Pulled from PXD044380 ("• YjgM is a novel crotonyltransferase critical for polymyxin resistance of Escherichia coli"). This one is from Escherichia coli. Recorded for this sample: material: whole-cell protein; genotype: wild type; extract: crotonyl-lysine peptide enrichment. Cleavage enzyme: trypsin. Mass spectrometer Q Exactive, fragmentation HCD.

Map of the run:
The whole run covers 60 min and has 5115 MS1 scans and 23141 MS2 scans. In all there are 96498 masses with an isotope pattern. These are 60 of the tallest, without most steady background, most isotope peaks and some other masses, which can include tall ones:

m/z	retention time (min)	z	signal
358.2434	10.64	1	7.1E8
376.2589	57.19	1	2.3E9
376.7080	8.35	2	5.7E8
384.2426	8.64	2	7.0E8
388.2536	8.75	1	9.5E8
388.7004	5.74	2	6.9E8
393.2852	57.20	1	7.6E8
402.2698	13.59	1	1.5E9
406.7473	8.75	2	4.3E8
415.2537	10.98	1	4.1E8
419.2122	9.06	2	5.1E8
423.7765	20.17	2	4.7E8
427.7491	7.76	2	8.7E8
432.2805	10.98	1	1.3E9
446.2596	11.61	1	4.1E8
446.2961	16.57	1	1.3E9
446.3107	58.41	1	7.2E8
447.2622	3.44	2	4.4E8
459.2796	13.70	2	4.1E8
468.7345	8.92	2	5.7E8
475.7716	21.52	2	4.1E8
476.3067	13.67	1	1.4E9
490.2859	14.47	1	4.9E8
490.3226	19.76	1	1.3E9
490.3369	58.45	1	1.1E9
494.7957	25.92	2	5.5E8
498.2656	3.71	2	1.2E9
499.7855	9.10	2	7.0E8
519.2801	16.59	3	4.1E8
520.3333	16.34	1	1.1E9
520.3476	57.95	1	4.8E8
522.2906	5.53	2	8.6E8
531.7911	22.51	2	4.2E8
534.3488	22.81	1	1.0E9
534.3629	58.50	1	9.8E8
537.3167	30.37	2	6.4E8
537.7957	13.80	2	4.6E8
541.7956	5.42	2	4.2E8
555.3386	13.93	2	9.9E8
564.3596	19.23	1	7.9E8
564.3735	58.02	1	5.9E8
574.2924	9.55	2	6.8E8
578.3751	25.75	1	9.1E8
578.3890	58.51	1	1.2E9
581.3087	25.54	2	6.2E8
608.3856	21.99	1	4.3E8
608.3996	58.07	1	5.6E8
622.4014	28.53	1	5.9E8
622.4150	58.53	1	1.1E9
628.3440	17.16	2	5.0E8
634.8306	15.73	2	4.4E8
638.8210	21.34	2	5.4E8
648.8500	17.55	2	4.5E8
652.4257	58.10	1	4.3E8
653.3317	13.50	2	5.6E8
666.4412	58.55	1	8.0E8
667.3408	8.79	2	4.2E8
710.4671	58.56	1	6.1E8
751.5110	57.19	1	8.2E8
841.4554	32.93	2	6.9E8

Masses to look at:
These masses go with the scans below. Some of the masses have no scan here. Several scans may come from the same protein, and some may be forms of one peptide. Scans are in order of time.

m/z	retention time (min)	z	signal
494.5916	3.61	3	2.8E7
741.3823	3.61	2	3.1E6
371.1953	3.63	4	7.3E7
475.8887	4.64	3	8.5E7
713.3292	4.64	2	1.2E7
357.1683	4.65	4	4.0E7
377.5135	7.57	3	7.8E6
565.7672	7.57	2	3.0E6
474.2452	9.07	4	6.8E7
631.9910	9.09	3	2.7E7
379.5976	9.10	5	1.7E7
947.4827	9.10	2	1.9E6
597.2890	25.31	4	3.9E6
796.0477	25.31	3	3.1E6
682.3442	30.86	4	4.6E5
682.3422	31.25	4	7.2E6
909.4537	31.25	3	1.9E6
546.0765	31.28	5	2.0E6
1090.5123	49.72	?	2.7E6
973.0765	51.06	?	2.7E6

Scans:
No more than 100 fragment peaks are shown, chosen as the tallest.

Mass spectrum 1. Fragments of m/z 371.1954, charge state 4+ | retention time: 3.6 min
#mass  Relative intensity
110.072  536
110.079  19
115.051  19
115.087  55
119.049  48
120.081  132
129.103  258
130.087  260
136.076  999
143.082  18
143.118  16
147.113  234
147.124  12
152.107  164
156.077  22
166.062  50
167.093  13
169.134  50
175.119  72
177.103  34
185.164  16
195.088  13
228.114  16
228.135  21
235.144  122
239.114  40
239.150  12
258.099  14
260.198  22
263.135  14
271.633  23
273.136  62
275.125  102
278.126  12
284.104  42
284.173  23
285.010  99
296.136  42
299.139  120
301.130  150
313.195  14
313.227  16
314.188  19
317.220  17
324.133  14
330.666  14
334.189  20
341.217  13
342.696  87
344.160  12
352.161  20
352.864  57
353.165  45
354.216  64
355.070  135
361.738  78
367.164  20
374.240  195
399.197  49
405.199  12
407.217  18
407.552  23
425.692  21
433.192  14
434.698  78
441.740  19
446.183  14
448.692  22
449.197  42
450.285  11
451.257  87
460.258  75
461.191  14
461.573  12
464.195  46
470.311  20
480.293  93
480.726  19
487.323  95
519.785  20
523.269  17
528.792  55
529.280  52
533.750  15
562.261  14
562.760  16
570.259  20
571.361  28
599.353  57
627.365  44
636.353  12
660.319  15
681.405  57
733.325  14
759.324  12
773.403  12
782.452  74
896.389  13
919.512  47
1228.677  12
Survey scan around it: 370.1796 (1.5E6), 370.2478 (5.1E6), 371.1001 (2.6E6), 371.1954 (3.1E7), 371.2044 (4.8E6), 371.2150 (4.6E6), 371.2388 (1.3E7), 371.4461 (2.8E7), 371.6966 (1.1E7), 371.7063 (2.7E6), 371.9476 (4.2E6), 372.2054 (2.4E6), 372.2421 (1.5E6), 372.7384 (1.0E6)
Proposed peptides: {"VYYHHTGHIGGIK": "99%"}
Source protein: Large ribosomal subunit protein uL13 (rplM, P0AA12)
Peak identities:
mz,ion
147.113,y1
260.198,y2
317.220,y3
374.240,y4
487.323,y5
681.405,y7
782.452,y8
919.512,y9
460.258,y9(2+)
528.792,y10(2+)
352.864,y10(3+)
407.217,y11(3+)
461.573,y12(3+)
263.135,b2
129.103,y1-H2O
130.087,y1-NH3
451.257,y9-H2O(2+)
519.785,y10-H2O(2+)
235.144,a2
115.051,int. GG
167.093,int. GH-CO
195.088,int. GH
228.135,int. IGG
239.114,int. HT
273.136,int. YH-CO
275.125,int. HH
278.126,int. HTG-H2O
296.136,int. HTG
301.130,int. YH
341.217,int. IGGI
433.192,int. HHTG
464.195,int. YYH
110.072,Imm-H
136.076,Imm-Y
407.552,y11(3+)+i

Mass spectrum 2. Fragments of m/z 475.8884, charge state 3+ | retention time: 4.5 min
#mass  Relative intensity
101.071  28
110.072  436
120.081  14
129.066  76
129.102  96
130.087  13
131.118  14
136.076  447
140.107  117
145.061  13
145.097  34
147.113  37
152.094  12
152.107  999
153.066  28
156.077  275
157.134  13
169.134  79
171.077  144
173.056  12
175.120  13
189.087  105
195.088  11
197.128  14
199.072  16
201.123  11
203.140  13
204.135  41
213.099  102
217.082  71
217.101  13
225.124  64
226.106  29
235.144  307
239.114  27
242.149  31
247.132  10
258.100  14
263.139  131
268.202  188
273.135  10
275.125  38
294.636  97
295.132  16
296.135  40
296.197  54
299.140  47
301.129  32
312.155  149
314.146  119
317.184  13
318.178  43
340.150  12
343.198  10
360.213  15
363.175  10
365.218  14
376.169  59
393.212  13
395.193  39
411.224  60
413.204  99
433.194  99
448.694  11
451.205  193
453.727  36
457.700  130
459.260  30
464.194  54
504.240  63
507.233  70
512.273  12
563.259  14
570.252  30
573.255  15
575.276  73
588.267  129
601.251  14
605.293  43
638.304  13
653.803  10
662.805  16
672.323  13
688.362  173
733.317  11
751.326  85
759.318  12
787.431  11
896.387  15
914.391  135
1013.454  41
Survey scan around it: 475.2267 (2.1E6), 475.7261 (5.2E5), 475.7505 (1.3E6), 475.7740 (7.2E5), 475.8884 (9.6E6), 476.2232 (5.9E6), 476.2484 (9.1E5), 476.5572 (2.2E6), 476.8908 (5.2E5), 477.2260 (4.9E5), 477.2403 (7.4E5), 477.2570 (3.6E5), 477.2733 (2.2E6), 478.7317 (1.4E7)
Proposed peptides: {"TDK[+68.0262]VYYHHTGH": "90%"}
Source protein: Large ribosomal subunit protein uL13 (rplM, P0AA12)
Peak identities:
mz,ion
156.077,y1
213.099,y2
314.146,y3
451.205,y4
226.106,y4(2+)
588.267,y5
294.636,y5(2+)
751.326,y6
376.169,y6(2+)
914.391,y7
457.700,y7(2+)
1013.454,y8
507.233,y8(2+)
605.293,y9(2+)
662.805,y10(2+)
217.082,b2
413.204,b3
512.273,b4
195.088,y2-H2O
296.135,y3-H2O
433.194,y4-H2O
217.101,y4-H2O(2+)
570.252,y5-H2O
733.317,y6-H2O
896.387,y7-H2O
448.694,y7-H2O(2+)
653.803,y10-H2O(2+)
199.072,b2-H2O
395.193,b3-H2O
189.087,a2
235.144,int. VY-CO
239.114,int. HT
247.132,int. HH-CO
263.139,int. VY
268.202,int. K[+68.0262]V-CO
273.135,int. YH-CO
275.125,int. HH
296.197,int. K[+68.0262]V
301.129,int. YH
312.155,int. DK[+68.0262]
411.224,int. DK[+68.0262]V
459.260,int. K[+68.0262]VY
464.194,int. YYH
563.259,int. VYYH
601.251,int. YYHH
110.072,Imm-H
136.076,Imm-Y

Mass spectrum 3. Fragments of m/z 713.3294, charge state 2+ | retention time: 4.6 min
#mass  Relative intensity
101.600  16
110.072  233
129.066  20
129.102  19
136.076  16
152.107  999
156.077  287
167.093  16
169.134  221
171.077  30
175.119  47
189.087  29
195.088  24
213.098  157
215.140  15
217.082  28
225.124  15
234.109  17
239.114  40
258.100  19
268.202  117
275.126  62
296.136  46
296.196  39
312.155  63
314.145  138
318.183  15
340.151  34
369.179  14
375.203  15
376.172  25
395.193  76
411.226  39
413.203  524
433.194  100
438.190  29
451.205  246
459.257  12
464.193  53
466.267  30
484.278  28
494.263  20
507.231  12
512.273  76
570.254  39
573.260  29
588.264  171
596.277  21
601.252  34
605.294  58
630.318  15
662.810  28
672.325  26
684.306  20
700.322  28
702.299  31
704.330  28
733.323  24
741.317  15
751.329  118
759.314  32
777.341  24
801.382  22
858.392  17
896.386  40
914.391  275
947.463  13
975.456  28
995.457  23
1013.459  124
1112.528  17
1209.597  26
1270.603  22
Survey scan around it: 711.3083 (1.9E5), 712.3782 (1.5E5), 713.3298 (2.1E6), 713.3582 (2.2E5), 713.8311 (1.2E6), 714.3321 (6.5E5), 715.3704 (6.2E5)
Same neutral mass as scan 2, in a different charge state and at about the same time. Recurring here: that scan's y5, y6, y6(2+), y7, y8, y8(2+), y9(2+) and y10(2+).
Proposed peptides: {"TDK[+68.0262]VYYHHTGH": "90%"}
Source protein: Large ribosomal subunit protein uL13 (rplM, P0AA12)
Peak identities:
mz,ion
156.077,y1
213.098,y2
314.145,y3
451.205,y4
588.264,y5
751.329,y6
376.172,y6(2+)
914.391,y7
1013.459,y8
507.231,y8(2+)
605.294,y9(2+)
662.810,y10(2+)
217.082,b2
413.203,b3
512.273,b4
975.456,b7
1112.528,b8
195.088,y2-H2O
296.136,y3-H2O
433.194,y4-H2O
570.254,y5-H2O
733.323,y6-H2O
896.386,y7-H2O
995.457,y8-H2O
395.193,b3-H2O
494.263,b4-H2O
189.087,a2
484.278,a4
947.463,a7
704.330,precursor-H2O(2+)
239.114,int. HT
268.202,int. K[+68.0262]V-CO
275.126,int. HH
296.196,int. K[+68.0262]V
312.155,int. DK[+68.0262]
411.226,int. DK[+68.0262]V
438.190,int. YHH
459.257,int. K[+68.0262]VY
464.193,int. YYH
601.252,int. YYHH
110.072,Imm-H
136.076,Imm-Y

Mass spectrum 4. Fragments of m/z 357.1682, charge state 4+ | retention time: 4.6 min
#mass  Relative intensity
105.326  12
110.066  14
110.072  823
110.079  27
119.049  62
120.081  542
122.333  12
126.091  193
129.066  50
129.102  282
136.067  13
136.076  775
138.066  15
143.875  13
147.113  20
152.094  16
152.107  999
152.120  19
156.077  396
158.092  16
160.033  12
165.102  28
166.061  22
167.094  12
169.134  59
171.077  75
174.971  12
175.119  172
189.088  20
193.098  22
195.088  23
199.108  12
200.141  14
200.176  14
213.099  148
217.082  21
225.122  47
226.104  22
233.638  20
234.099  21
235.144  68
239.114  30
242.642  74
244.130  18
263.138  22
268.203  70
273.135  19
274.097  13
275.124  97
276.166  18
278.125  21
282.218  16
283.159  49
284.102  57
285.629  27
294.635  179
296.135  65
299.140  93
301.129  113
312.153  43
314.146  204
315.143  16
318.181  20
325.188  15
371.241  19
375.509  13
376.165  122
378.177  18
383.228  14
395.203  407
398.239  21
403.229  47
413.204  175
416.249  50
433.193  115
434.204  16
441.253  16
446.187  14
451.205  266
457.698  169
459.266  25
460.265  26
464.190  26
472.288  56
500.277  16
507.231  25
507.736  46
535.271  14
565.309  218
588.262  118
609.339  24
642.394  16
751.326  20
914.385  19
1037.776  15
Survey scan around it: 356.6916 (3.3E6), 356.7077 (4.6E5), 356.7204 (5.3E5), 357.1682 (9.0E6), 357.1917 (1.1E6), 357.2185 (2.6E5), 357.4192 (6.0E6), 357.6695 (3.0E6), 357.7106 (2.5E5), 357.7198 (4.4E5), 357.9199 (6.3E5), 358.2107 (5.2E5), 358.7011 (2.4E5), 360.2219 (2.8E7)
Same neutral mass as scan 2, at another charge and at about the same time. Recurring here: scan 2's y4(2+), y5, y5(2+), y6, y6(2+), y7, y7(2+) and y8(2+).
Proposed peptides: {"TDK[+68.0262]VYYHHTGH": "90%"}
Source protein: Large ribosomal subunit protein uL13 (rplM, P0AA12)
Peak identities:
mz,ion
156.077,y1
213.099,y2
314.146,y3
451.205,y4
226.104,y4(2+)
588.262,y5
294.635,y5(2+)
751.326,y6
376.165,y6(2+)
914.385,y7
457.698,y7(2+)
507.231,y8(2+)
217.082,b2
413.204,b3
138.066,y1-H2O
195.088,y2-H2O
296.135,y3-H2O
433.193,y4-H2O
285.629,y5-H2O(2+)
189.088,a2
235.144,int. VY-CO
239.114,int. HT
263.138,int. VY
273.135,int. YH-CO
275.124,int. HH
301.129,int. YH
312.153,int. DK[+68.0262]
464.190,int. YYH
110.072,Imm-H
136.076,Imm-Y

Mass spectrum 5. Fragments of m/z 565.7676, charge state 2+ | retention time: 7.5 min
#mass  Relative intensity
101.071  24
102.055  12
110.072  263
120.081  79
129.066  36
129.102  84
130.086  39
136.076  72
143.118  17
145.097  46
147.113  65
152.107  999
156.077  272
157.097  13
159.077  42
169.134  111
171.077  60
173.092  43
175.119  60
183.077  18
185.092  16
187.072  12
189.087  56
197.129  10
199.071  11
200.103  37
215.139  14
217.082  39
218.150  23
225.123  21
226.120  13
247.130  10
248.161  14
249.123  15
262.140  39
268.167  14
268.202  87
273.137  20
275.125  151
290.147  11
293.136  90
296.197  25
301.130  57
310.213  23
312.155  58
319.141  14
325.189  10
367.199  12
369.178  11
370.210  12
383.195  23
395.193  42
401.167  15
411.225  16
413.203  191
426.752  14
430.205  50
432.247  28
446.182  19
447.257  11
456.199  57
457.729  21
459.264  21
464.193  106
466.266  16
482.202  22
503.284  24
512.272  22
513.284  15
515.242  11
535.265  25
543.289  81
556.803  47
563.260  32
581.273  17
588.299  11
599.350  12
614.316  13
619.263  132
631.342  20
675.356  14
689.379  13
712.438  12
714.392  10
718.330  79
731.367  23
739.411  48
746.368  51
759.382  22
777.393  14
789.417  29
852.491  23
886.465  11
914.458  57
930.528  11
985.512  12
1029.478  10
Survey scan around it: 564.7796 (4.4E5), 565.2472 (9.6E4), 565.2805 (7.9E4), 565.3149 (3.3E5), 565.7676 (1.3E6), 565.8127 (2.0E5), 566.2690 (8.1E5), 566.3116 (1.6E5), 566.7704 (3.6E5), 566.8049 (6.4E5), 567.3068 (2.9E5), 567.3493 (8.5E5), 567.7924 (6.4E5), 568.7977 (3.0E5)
Against scan 2, this peptide measures about 295.12 Da lighter. Recurring here: scan 2's b2, b3, b4 and y1. Moved by the same mass, divided by the ion's charge: that scan's y5 to 293.136 (y2 here), y6 to 456.199 (y3 here), y7 to 619.263 (y4 here), y8 to 718.330 (y5 here), y9(2+) to 457.729 (y6(2+) here).
Proposed peptides: {"TDK[+68.0262]VYYHH": "90%"}
Source protein: Large ribosomal subunit protein uL13 (rplM, P0AA12)
Peak identities:
mz,ion
156.077,y1
293.136,y2
456.199,y3
619.263,y4
718.330,y5
914.458,y6
457.729,y6(2+)
1029.478,y7
515.242,y7(2+)
217.082,b2
413.203,b3
512.272,b4
275.125,y2-H2O
199.071,b2-H2O
395.193,b3-H2O
189.087,a2
411.225,int. DK[+68.0262]V
459.264,int. K[+68.0262]VY
464.193,int. YYH
563.260,int. VYYH
110.072,Imm-H
136.076,Imm-Y

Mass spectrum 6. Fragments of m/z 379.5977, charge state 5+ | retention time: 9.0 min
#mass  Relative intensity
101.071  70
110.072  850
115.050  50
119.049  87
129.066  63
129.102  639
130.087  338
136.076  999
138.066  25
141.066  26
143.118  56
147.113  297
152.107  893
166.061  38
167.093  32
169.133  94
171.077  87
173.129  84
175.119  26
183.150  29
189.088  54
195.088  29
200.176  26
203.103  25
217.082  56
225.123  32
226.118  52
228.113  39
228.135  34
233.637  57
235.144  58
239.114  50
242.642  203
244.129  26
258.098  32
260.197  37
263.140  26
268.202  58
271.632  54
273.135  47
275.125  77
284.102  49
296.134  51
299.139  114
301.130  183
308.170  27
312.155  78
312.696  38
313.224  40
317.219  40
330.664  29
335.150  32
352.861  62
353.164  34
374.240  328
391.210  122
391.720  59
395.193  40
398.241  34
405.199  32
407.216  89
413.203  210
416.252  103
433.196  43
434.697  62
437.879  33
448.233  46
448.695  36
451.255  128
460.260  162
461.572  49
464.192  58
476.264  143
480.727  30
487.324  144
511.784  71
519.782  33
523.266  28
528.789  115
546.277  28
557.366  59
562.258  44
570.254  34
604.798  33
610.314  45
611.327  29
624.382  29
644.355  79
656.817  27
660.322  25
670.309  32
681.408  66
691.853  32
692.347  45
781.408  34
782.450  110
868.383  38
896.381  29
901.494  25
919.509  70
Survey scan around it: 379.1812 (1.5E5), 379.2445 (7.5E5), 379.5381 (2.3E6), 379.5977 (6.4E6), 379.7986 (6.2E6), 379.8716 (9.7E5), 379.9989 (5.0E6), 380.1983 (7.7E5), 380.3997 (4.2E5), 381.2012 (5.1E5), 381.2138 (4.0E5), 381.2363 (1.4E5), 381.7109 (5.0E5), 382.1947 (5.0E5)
Relative to scan 3, this peptide measures about 468.31 Da heavier. Recurring here: that scan's b2 and b3. Moved by the same mass: scan 3's y1 to 624.382 (y6 here), y2 to 681.408 (y7 here), y3 to 782.450 (y8 here), y4 to 919.509 (y9 here).
Proposed peptides: {"TDK[+68.0262]VYYHHTGHIGGIK": "99%"}
Source protein: Large ribosomal subunit protein uL13 (rplM, P0AA12)
Peak identities:
mz,ion
147.113,y1
260.197,y2
317.219,y3
374.240,y4
487.324,y5
624.382,y6
312.696,y6(2+)
681.408,y7
782.450,y8
919.509,y9
460.260,y9(2+)
528.789,y10(2+)
352.861,y10(3+)
407.216,y11(3+)
691.853,y12(2+)
461.572,y12(3+)
217.082,b2
413.203,b3
129.102,y1-H2O
130.087,y1-NH3
901.494,y9-H2O
451.255,y9-H2O(2+)
519.782,y10-H2O(2+)
395.193,b3-H2O
189.088,a2
115.050,int. GG
167.093,int. GH-CO
195.088,int. GH
228.135,int. IGG
235.144,int. VY-CO
239.114,int. HT
263.140,int. VY
273.135,int. YH-CO
275.125,int. HH
296.134,int. HTG
301.130,int. YH
308.170,int. GHI
312.155,int. DK[+68.0262]
433.196,int. HHTG
464.192,int. YYH
110.072,Imm-H
136.076,Imm-Y

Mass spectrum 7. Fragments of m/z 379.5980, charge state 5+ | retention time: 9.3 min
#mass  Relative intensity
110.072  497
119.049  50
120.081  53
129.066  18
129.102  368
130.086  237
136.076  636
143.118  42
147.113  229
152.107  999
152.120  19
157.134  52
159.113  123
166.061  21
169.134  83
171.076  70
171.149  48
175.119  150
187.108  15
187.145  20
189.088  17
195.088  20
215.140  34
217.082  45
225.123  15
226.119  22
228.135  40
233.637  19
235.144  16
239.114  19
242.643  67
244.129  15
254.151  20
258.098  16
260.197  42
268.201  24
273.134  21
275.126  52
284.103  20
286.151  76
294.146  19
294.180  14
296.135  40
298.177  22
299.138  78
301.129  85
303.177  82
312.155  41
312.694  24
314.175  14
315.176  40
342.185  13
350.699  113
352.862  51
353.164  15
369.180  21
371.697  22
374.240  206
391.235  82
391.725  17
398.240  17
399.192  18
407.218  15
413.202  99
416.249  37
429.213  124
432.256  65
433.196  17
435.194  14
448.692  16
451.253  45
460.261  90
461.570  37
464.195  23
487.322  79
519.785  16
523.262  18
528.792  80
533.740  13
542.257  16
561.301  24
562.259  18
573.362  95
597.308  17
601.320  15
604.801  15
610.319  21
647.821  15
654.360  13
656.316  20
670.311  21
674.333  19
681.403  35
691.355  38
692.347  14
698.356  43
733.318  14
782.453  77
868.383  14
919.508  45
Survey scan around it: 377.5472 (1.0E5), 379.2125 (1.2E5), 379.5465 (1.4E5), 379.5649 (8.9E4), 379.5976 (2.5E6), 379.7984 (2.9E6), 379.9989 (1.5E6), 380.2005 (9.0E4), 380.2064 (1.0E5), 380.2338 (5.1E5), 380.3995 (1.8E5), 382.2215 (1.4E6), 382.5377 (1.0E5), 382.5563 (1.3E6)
The same precursor as scan 6 and at about the same time. Recurring here: that scan's y7, y8, y9, y9(2+), y10(2+), y10(3+), y11(3+) and y12(3+).
Proposed peptides: {"TDK[+68.0262]VYYHHTGHIGGIK": "99%"}
Source protein: Large ribosomal subunit protein uL13 (rplM, P0AA12)
Peak identities:
mz,ion
147.113,y1
260.197,y2
159.113,y3(2+)
374.240,y4
487.322,y5
312.694,y6(2+)
681.403,y7
782.453,y8
391.725,y8(2+)
919.508,y9
460.261,y9(2+)
528.792,y10(2+)
352.862,y10(3+)
610.319,y11(2+)
407.218,y11(3+)
461.570,y12(3+)
217.082,b2
413.202,b3
129.102,y1-H2O
130.086,y1-NH3
451.253,y9-H2O(2+)
519.785,y10-H2O(2+)
601.320,y11-H2O(2+)
189.088,a2
195.088,int. GH
228.135,int. IGG
239.114,int. HT
273.134,int. YH-CO
275.126,int. HH
296.135,int. HTG
301.129,int. YH
312.155,int. DK[+68.0262]
433.196,int. HHTG
464.195,int. YYH
110.072,Imm-H
136.076,Imm-Y

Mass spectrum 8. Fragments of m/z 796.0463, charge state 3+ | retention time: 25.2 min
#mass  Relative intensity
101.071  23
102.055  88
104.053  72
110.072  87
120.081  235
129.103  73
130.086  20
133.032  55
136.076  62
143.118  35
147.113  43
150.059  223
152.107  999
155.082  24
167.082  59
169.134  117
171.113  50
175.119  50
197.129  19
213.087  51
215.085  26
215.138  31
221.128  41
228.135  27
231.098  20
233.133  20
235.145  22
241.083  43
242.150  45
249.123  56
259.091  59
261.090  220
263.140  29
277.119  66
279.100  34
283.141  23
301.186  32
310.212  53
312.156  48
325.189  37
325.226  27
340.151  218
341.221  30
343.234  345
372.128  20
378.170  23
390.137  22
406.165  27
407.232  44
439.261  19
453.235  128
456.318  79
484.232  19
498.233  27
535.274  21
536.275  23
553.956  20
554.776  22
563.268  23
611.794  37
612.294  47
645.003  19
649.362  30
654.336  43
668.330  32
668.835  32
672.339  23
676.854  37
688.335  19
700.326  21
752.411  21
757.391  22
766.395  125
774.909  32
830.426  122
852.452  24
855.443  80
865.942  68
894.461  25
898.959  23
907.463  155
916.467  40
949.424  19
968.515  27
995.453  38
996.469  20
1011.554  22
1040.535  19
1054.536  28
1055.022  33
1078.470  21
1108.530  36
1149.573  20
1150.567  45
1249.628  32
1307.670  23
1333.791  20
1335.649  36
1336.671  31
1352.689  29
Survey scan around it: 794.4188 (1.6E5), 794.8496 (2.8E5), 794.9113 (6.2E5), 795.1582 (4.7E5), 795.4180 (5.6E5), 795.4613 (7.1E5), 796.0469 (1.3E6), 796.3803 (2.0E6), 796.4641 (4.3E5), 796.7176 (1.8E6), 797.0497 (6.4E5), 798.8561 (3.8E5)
Proposed peptides: {"VYYHHTGHIGGIK[+68.0262]QATFEEM": "90%"}
Source protein: Large ribosomal subunit protein uL13 (rplM, P0AA12)
Peak identities:
mz,ion
150.059,y1
279.100,y2
263.140,b2
563.268,b4
700.326,b5
995.453,b8
498.233,b8(2+)
1108.530,b9
554.776,b9(2+)
611.794,b11(2+)
1335.649,b12
668.330,b12(2+)
766.395,b13(2+)
830.426,b14(2+)
865.942,b15(2+)
916.467,b16(2+)
1054.536,b18(2+)
261.090,y2-H2O
390.137,y3-H2O
757.391,b13-H2O(2+)
907.463,b16-H2O(2+)
235.145,a2
1307.670,a12
228.135,int. IGG
341.221,int. IGGI
378.170,int. TFE
406.165,int. FEE
101.071,Imm-Q
102.055,Imm-E
104.053,Imm-M
110.072,Imm-H
120.081,Imm-F
136.076,Imm-Y
612.294,b11(2+)+i
668.835,b12(2+)+i

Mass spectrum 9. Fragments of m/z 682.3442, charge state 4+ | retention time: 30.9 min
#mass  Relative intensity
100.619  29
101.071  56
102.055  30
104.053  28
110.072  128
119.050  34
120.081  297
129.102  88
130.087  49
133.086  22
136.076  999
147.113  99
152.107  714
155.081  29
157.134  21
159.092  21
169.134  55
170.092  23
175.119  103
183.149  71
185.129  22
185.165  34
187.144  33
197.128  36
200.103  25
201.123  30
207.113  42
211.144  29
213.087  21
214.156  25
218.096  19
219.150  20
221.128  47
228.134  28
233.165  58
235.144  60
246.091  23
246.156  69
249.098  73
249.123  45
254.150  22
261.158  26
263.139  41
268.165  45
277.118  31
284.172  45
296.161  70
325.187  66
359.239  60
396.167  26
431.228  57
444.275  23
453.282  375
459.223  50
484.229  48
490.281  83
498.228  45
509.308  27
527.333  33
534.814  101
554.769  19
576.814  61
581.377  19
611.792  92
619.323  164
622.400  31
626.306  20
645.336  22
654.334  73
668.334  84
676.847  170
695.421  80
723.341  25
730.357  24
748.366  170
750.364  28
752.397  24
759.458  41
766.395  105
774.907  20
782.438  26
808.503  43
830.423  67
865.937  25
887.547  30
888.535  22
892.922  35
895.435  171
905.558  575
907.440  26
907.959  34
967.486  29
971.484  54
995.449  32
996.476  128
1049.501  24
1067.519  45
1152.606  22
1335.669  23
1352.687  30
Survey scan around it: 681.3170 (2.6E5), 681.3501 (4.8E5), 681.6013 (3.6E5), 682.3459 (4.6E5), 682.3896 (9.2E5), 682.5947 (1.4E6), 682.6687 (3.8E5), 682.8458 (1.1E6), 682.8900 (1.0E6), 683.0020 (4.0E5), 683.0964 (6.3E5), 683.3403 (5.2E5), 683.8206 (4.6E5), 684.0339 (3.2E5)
Compared with scan 8, this peptide measures about 340.23 Da heavier. The peaks in common include that scan's b8(2+), b9(2+), b11(2+), b12, b12(2+), b13(2+), b14(2+) and b15(2+). Shifted by that mass: scan 8's y1 to 490.281 (y4 here), y2 to 619.323 (y5 here).
Proposed peptides: {"VYYHHTGHIGGIK[+68.0262]QATFEEMIAR": "99%"}
Source protein: Large ribosomal subunit protein uL13 (rplM, P0AA12)
Peak identities:
mz,ion
175.119,y1
246.156,y2
359.239,y3
490.281,y4
619.323,y5
748.366,y6
895.435,y7
996.476,y8
1067.519,y9
263.139,b2
995.449,b8
498.228,b8(2+)
554.769,b9(2+)
611.792,b11(2+)
1335.669,b12
668.334,b12(2+)
766.395,b13(2+)
830.423,b14(2+)
865.937,b15(2+)
730.357,y6-H2O
1049.501,y9-H2O
907.959,b16-NH3(2+)
235.144,a2
157.134,int. IA-CO
185.129,int. IA
200.103,int. QA
221.128,int. TF-CO
228.134,int. IGG
249.123,int. TF
277.118,int. FE
325.187,int. K[+68.0262]Q
509.308,int. IK[+68.0262]QA
101.071,Imm-Q
102.055,Imm-E
104.053,Imm-M
110.072,Imm-H
120.081,Imm-F
136.076,Imm-Y

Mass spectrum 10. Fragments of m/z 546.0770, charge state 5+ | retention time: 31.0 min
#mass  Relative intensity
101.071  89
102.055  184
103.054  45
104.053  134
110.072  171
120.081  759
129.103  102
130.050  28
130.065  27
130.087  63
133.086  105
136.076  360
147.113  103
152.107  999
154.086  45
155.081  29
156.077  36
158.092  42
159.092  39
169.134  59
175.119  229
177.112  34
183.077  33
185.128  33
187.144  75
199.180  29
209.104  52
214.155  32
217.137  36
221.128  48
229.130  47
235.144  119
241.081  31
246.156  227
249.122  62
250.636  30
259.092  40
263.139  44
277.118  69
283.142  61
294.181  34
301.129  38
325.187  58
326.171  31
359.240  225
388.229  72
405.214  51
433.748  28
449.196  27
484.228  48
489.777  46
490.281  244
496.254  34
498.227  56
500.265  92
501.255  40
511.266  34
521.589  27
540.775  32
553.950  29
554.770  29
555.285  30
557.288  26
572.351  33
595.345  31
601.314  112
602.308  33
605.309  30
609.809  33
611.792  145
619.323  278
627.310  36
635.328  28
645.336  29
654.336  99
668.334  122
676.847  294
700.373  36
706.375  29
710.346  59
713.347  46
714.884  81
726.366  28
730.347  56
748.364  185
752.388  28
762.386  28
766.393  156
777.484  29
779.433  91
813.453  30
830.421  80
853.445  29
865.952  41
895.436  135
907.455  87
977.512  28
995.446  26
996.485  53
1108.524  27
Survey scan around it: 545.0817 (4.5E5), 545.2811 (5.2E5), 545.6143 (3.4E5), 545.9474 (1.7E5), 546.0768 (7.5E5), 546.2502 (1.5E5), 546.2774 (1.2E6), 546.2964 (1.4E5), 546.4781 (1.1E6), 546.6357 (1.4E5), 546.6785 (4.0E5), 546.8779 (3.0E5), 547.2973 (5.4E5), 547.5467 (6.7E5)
Same neutral mass as scan 9, at another charge and at about the same time. Recurring here: scan 9's y1, y2, y3, y4, y5, y6, y7 and y8.
Proposed peptides: {"VYYHHTGHIGGIK[+68.0262]QATFEEMIAR": "99%"}
Source protein: Large ribosomal subunit protein uL13 (rplM, P0AA12)
Peak identities:
mz,ion
175.119,y1
246.156,y2
359.240,y3
490.281,y4
619.323,y5
748.364,y6
895.436,y7
996.485,y8
263.139,b2
995.446,b8
498.227,b8(2+)
1108.524,b9
554.770,b9(2+)
611.792,b11(2+)
668.334,b12(2+)
766.393,b13(2+)
511.266,b13(3+)
830.421,b14(2+)
553.950,b14(3+)
158.092,y1-NH3
229.130,y2-NH3
601.314,y5-H2O
907.455,b16-H2O(2+)
235.144,a2
185.128,int. IA
221.128,int. TF-CO
241.081,int. EE-H2O
249.122,int. TF
259.092,int. EE
277.118,int. FE
301.129,int. YH
325.187,int. K[+68.0262]Q
101.071,Imm-Q
102.055,Imm-E
104.053,Imm-M
110.072,Imm-H
120.081,Imm-F
136.076,Imm-Y

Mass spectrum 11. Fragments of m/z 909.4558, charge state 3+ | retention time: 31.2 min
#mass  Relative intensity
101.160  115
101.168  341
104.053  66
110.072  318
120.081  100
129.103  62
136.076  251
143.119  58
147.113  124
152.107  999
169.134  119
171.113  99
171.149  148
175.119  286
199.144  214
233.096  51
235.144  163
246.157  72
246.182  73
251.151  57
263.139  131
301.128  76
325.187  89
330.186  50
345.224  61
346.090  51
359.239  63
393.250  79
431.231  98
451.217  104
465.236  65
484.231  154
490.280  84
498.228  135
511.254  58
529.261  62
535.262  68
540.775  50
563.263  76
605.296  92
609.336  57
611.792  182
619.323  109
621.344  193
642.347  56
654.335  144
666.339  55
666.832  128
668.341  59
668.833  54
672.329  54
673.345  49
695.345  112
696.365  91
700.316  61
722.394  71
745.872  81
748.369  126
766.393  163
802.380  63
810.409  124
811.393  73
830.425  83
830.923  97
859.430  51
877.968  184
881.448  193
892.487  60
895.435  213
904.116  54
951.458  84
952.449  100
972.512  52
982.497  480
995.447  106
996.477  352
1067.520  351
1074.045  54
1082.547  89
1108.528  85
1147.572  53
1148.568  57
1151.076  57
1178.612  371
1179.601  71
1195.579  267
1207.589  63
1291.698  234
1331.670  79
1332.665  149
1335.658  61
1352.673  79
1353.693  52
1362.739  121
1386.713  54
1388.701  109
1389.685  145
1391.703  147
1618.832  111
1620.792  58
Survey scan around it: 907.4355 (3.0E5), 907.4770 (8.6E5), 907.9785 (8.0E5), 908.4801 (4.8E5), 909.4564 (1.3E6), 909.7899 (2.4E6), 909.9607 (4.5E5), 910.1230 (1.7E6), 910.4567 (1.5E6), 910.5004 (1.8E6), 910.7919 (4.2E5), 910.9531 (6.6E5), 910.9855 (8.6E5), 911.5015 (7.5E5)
Same neutral mass as scan 9, in a different charge state and at about the same time. The peaks in common include that scan's y2, y3, y4, y5, y6, y7, y8 and y9.
Proposed peptides: {"VYYHHTGHIGGIK[+68.0262]QATFEEMIAR": "99%"}
Source protein: Large ribosomal subunit protein uL13 (rplM, P0AA12)
Peak identities:
mz,ion
175.119,y1
246.157,y2
359.239,y3
490.280,y4
619.323,y5
748.369,y6
895.435,y7
996.477,y8
1067.520,y9
1195.579,y10
1391.703,y11
1618.832,y14
1082.547,y19(2+)
1151.076,y20(2+)
263.139,b2
563.263,b4
700.316,b5
995.447,b8
498.228,b8(2+)
1108.528,b9
611.792,b11(2+)
1335.658,b12
668.341,b12(2+)
766.393,b13(2+)
830.425,b14(2+)
1074.045,y19-NH3(2+)
235.144,a2
535.262,a4
672.329,a5
104.053,Imm-M
110.072,Imm-H
120.081,Imm-F
136.076,Imm-Y
830.923,b14(2+)+i

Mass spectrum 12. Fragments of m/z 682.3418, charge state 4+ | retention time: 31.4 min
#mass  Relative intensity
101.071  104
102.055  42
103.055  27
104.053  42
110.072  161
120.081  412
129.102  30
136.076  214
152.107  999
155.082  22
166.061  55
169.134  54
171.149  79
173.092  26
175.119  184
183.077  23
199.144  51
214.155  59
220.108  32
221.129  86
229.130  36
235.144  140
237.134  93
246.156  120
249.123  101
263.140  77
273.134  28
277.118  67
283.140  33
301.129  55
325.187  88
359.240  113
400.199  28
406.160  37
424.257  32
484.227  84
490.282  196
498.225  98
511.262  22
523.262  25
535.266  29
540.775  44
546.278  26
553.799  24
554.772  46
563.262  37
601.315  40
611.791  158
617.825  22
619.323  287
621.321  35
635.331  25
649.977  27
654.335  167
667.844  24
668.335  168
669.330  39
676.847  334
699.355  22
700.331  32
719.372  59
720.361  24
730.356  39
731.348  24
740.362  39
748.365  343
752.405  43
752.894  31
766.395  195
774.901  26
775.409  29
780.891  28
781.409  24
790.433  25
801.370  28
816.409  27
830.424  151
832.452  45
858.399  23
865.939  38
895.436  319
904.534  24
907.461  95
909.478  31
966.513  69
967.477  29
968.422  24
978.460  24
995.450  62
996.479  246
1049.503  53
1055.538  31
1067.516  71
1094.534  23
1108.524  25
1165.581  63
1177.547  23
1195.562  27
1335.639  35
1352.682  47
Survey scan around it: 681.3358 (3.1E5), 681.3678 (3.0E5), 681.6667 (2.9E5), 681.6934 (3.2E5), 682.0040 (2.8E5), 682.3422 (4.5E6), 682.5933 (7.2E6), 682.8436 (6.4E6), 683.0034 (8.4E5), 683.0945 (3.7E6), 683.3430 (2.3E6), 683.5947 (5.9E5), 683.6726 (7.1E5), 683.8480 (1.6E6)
Same neutral mass as scan 11, in a different charge state and at about the same time. Recurring here: scan 11's y3, y4, y5, y6, y7, y8, y9 and y10.
Proposed peptides: {"VYYHHTGHIGGIK[+68.0262]QATFEEMIAR": "99%"}
Source protein: Large ribosomal subunit protein uL13 (rplM, P0AA12)
Peak identities:
mz,ion
175.119,y1
246.156,y2
359.240,y3
490.282,y4
619.323,y5
748.365,y6
895.436,y7
996.479,y8
1067.516,y9
1195.562,y10
752.894,y12(2+)
781.409,y13(2+)
263.140,b2
563.262,b4
700.331,b5
801.370,b6
858.399,b7
995.450,b8
498.225,b8(2+)
1108.524,b9
554.772,b9(2+)
611.791,b11(2+)
668.335,b12(2+)
766.395,b13(2+)
511.262,b13(3+)
830.424,b14(2+)
865.939,b15(2+)
229.130,y2-NH3
237.134,y4-NH3(2+)
601.315,y5-H2O
730.356,y6-H2O
731.348,y6-NH3
978.460,y8-H2O
1049.503,y9-H2O
273.134,b4-H2O(2+)
907.461,b16-H2O(2+)
235.144,a2
535.266,a4
155.082,int. AT-H2O
173.092,int. AT
221.129,int. TF-CO
249.123,int. TF
277.118,int. FE
301.129,int. YH
325.187,int. K[+68.0262]Q
406.160,int. FEE
424.257,int. GGIK[+68.0262]
101.071,Imm-Q
102.055,Imm-E
104.053,Imm-M
110.072,Imm-H
120.081,Imm-F
136.076,Imm-Y

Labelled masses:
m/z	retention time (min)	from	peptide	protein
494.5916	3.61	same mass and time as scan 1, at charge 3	VYYHHTGHIGGIK	rplM
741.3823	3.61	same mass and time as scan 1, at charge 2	VYYHHTGHIGGIK	rplM
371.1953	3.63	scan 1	VYYHHTGHIGGIK	rplM
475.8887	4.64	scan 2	TDK[+68.0262]VYYHHTGH	rplM
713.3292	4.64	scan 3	TDK[+68.0262]VYYHHTGH	rplM
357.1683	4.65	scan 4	TDK[+68.0262]VYYHHTGH	rplM
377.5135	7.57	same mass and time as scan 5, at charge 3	TDK[+68.0262]VYYHH	rplM
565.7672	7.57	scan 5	TDK[+68.0262]VYYHH	rplM
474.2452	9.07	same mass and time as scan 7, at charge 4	TDK[+68.0262]VYYHHTGHIGGIK	rplM
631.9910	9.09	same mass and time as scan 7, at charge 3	TDK[+68.0262]VYYHHTGHIGGIK	rplM
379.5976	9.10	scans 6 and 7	TDK[+68.0262]VYYHHTGHIGGIK	rplM
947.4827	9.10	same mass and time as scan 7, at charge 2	TDK[+68.0262]VYYHHTGHIGGIK	rplM
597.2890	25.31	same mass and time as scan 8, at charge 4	VYYHHTGHIGGIK[+68.0262]QATFEEM	rplM
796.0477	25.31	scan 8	VYYHHTGHIGGIK[+68.0262]QATFEEM	rplM
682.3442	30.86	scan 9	VYYHHTGHIGGIK[+68.0262]QATFEEMIAR	rplM
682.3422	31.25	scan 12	VYYHHTGHIGGIK[+68.0262]QATFEEMIAR	rplM
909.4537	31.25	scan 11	VYYHHTGHIGGIK[+68.0262]QATFEEMIAR	rplM
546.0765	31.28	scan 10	VYYHHTGHIGGIK[+68.0262]QATFEEMIAR	rplM
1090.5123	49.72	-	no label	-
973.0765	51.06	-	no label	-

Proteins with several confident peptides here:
- Scans 1, 2, 3, 4, 5, 6, 7, 8, 9, 10, 11 and 12: 6 peptides of Large ribosomal subunit protein uL13 (rplM, P0AA12). These scans cover residues 70-95 of its 142 residues.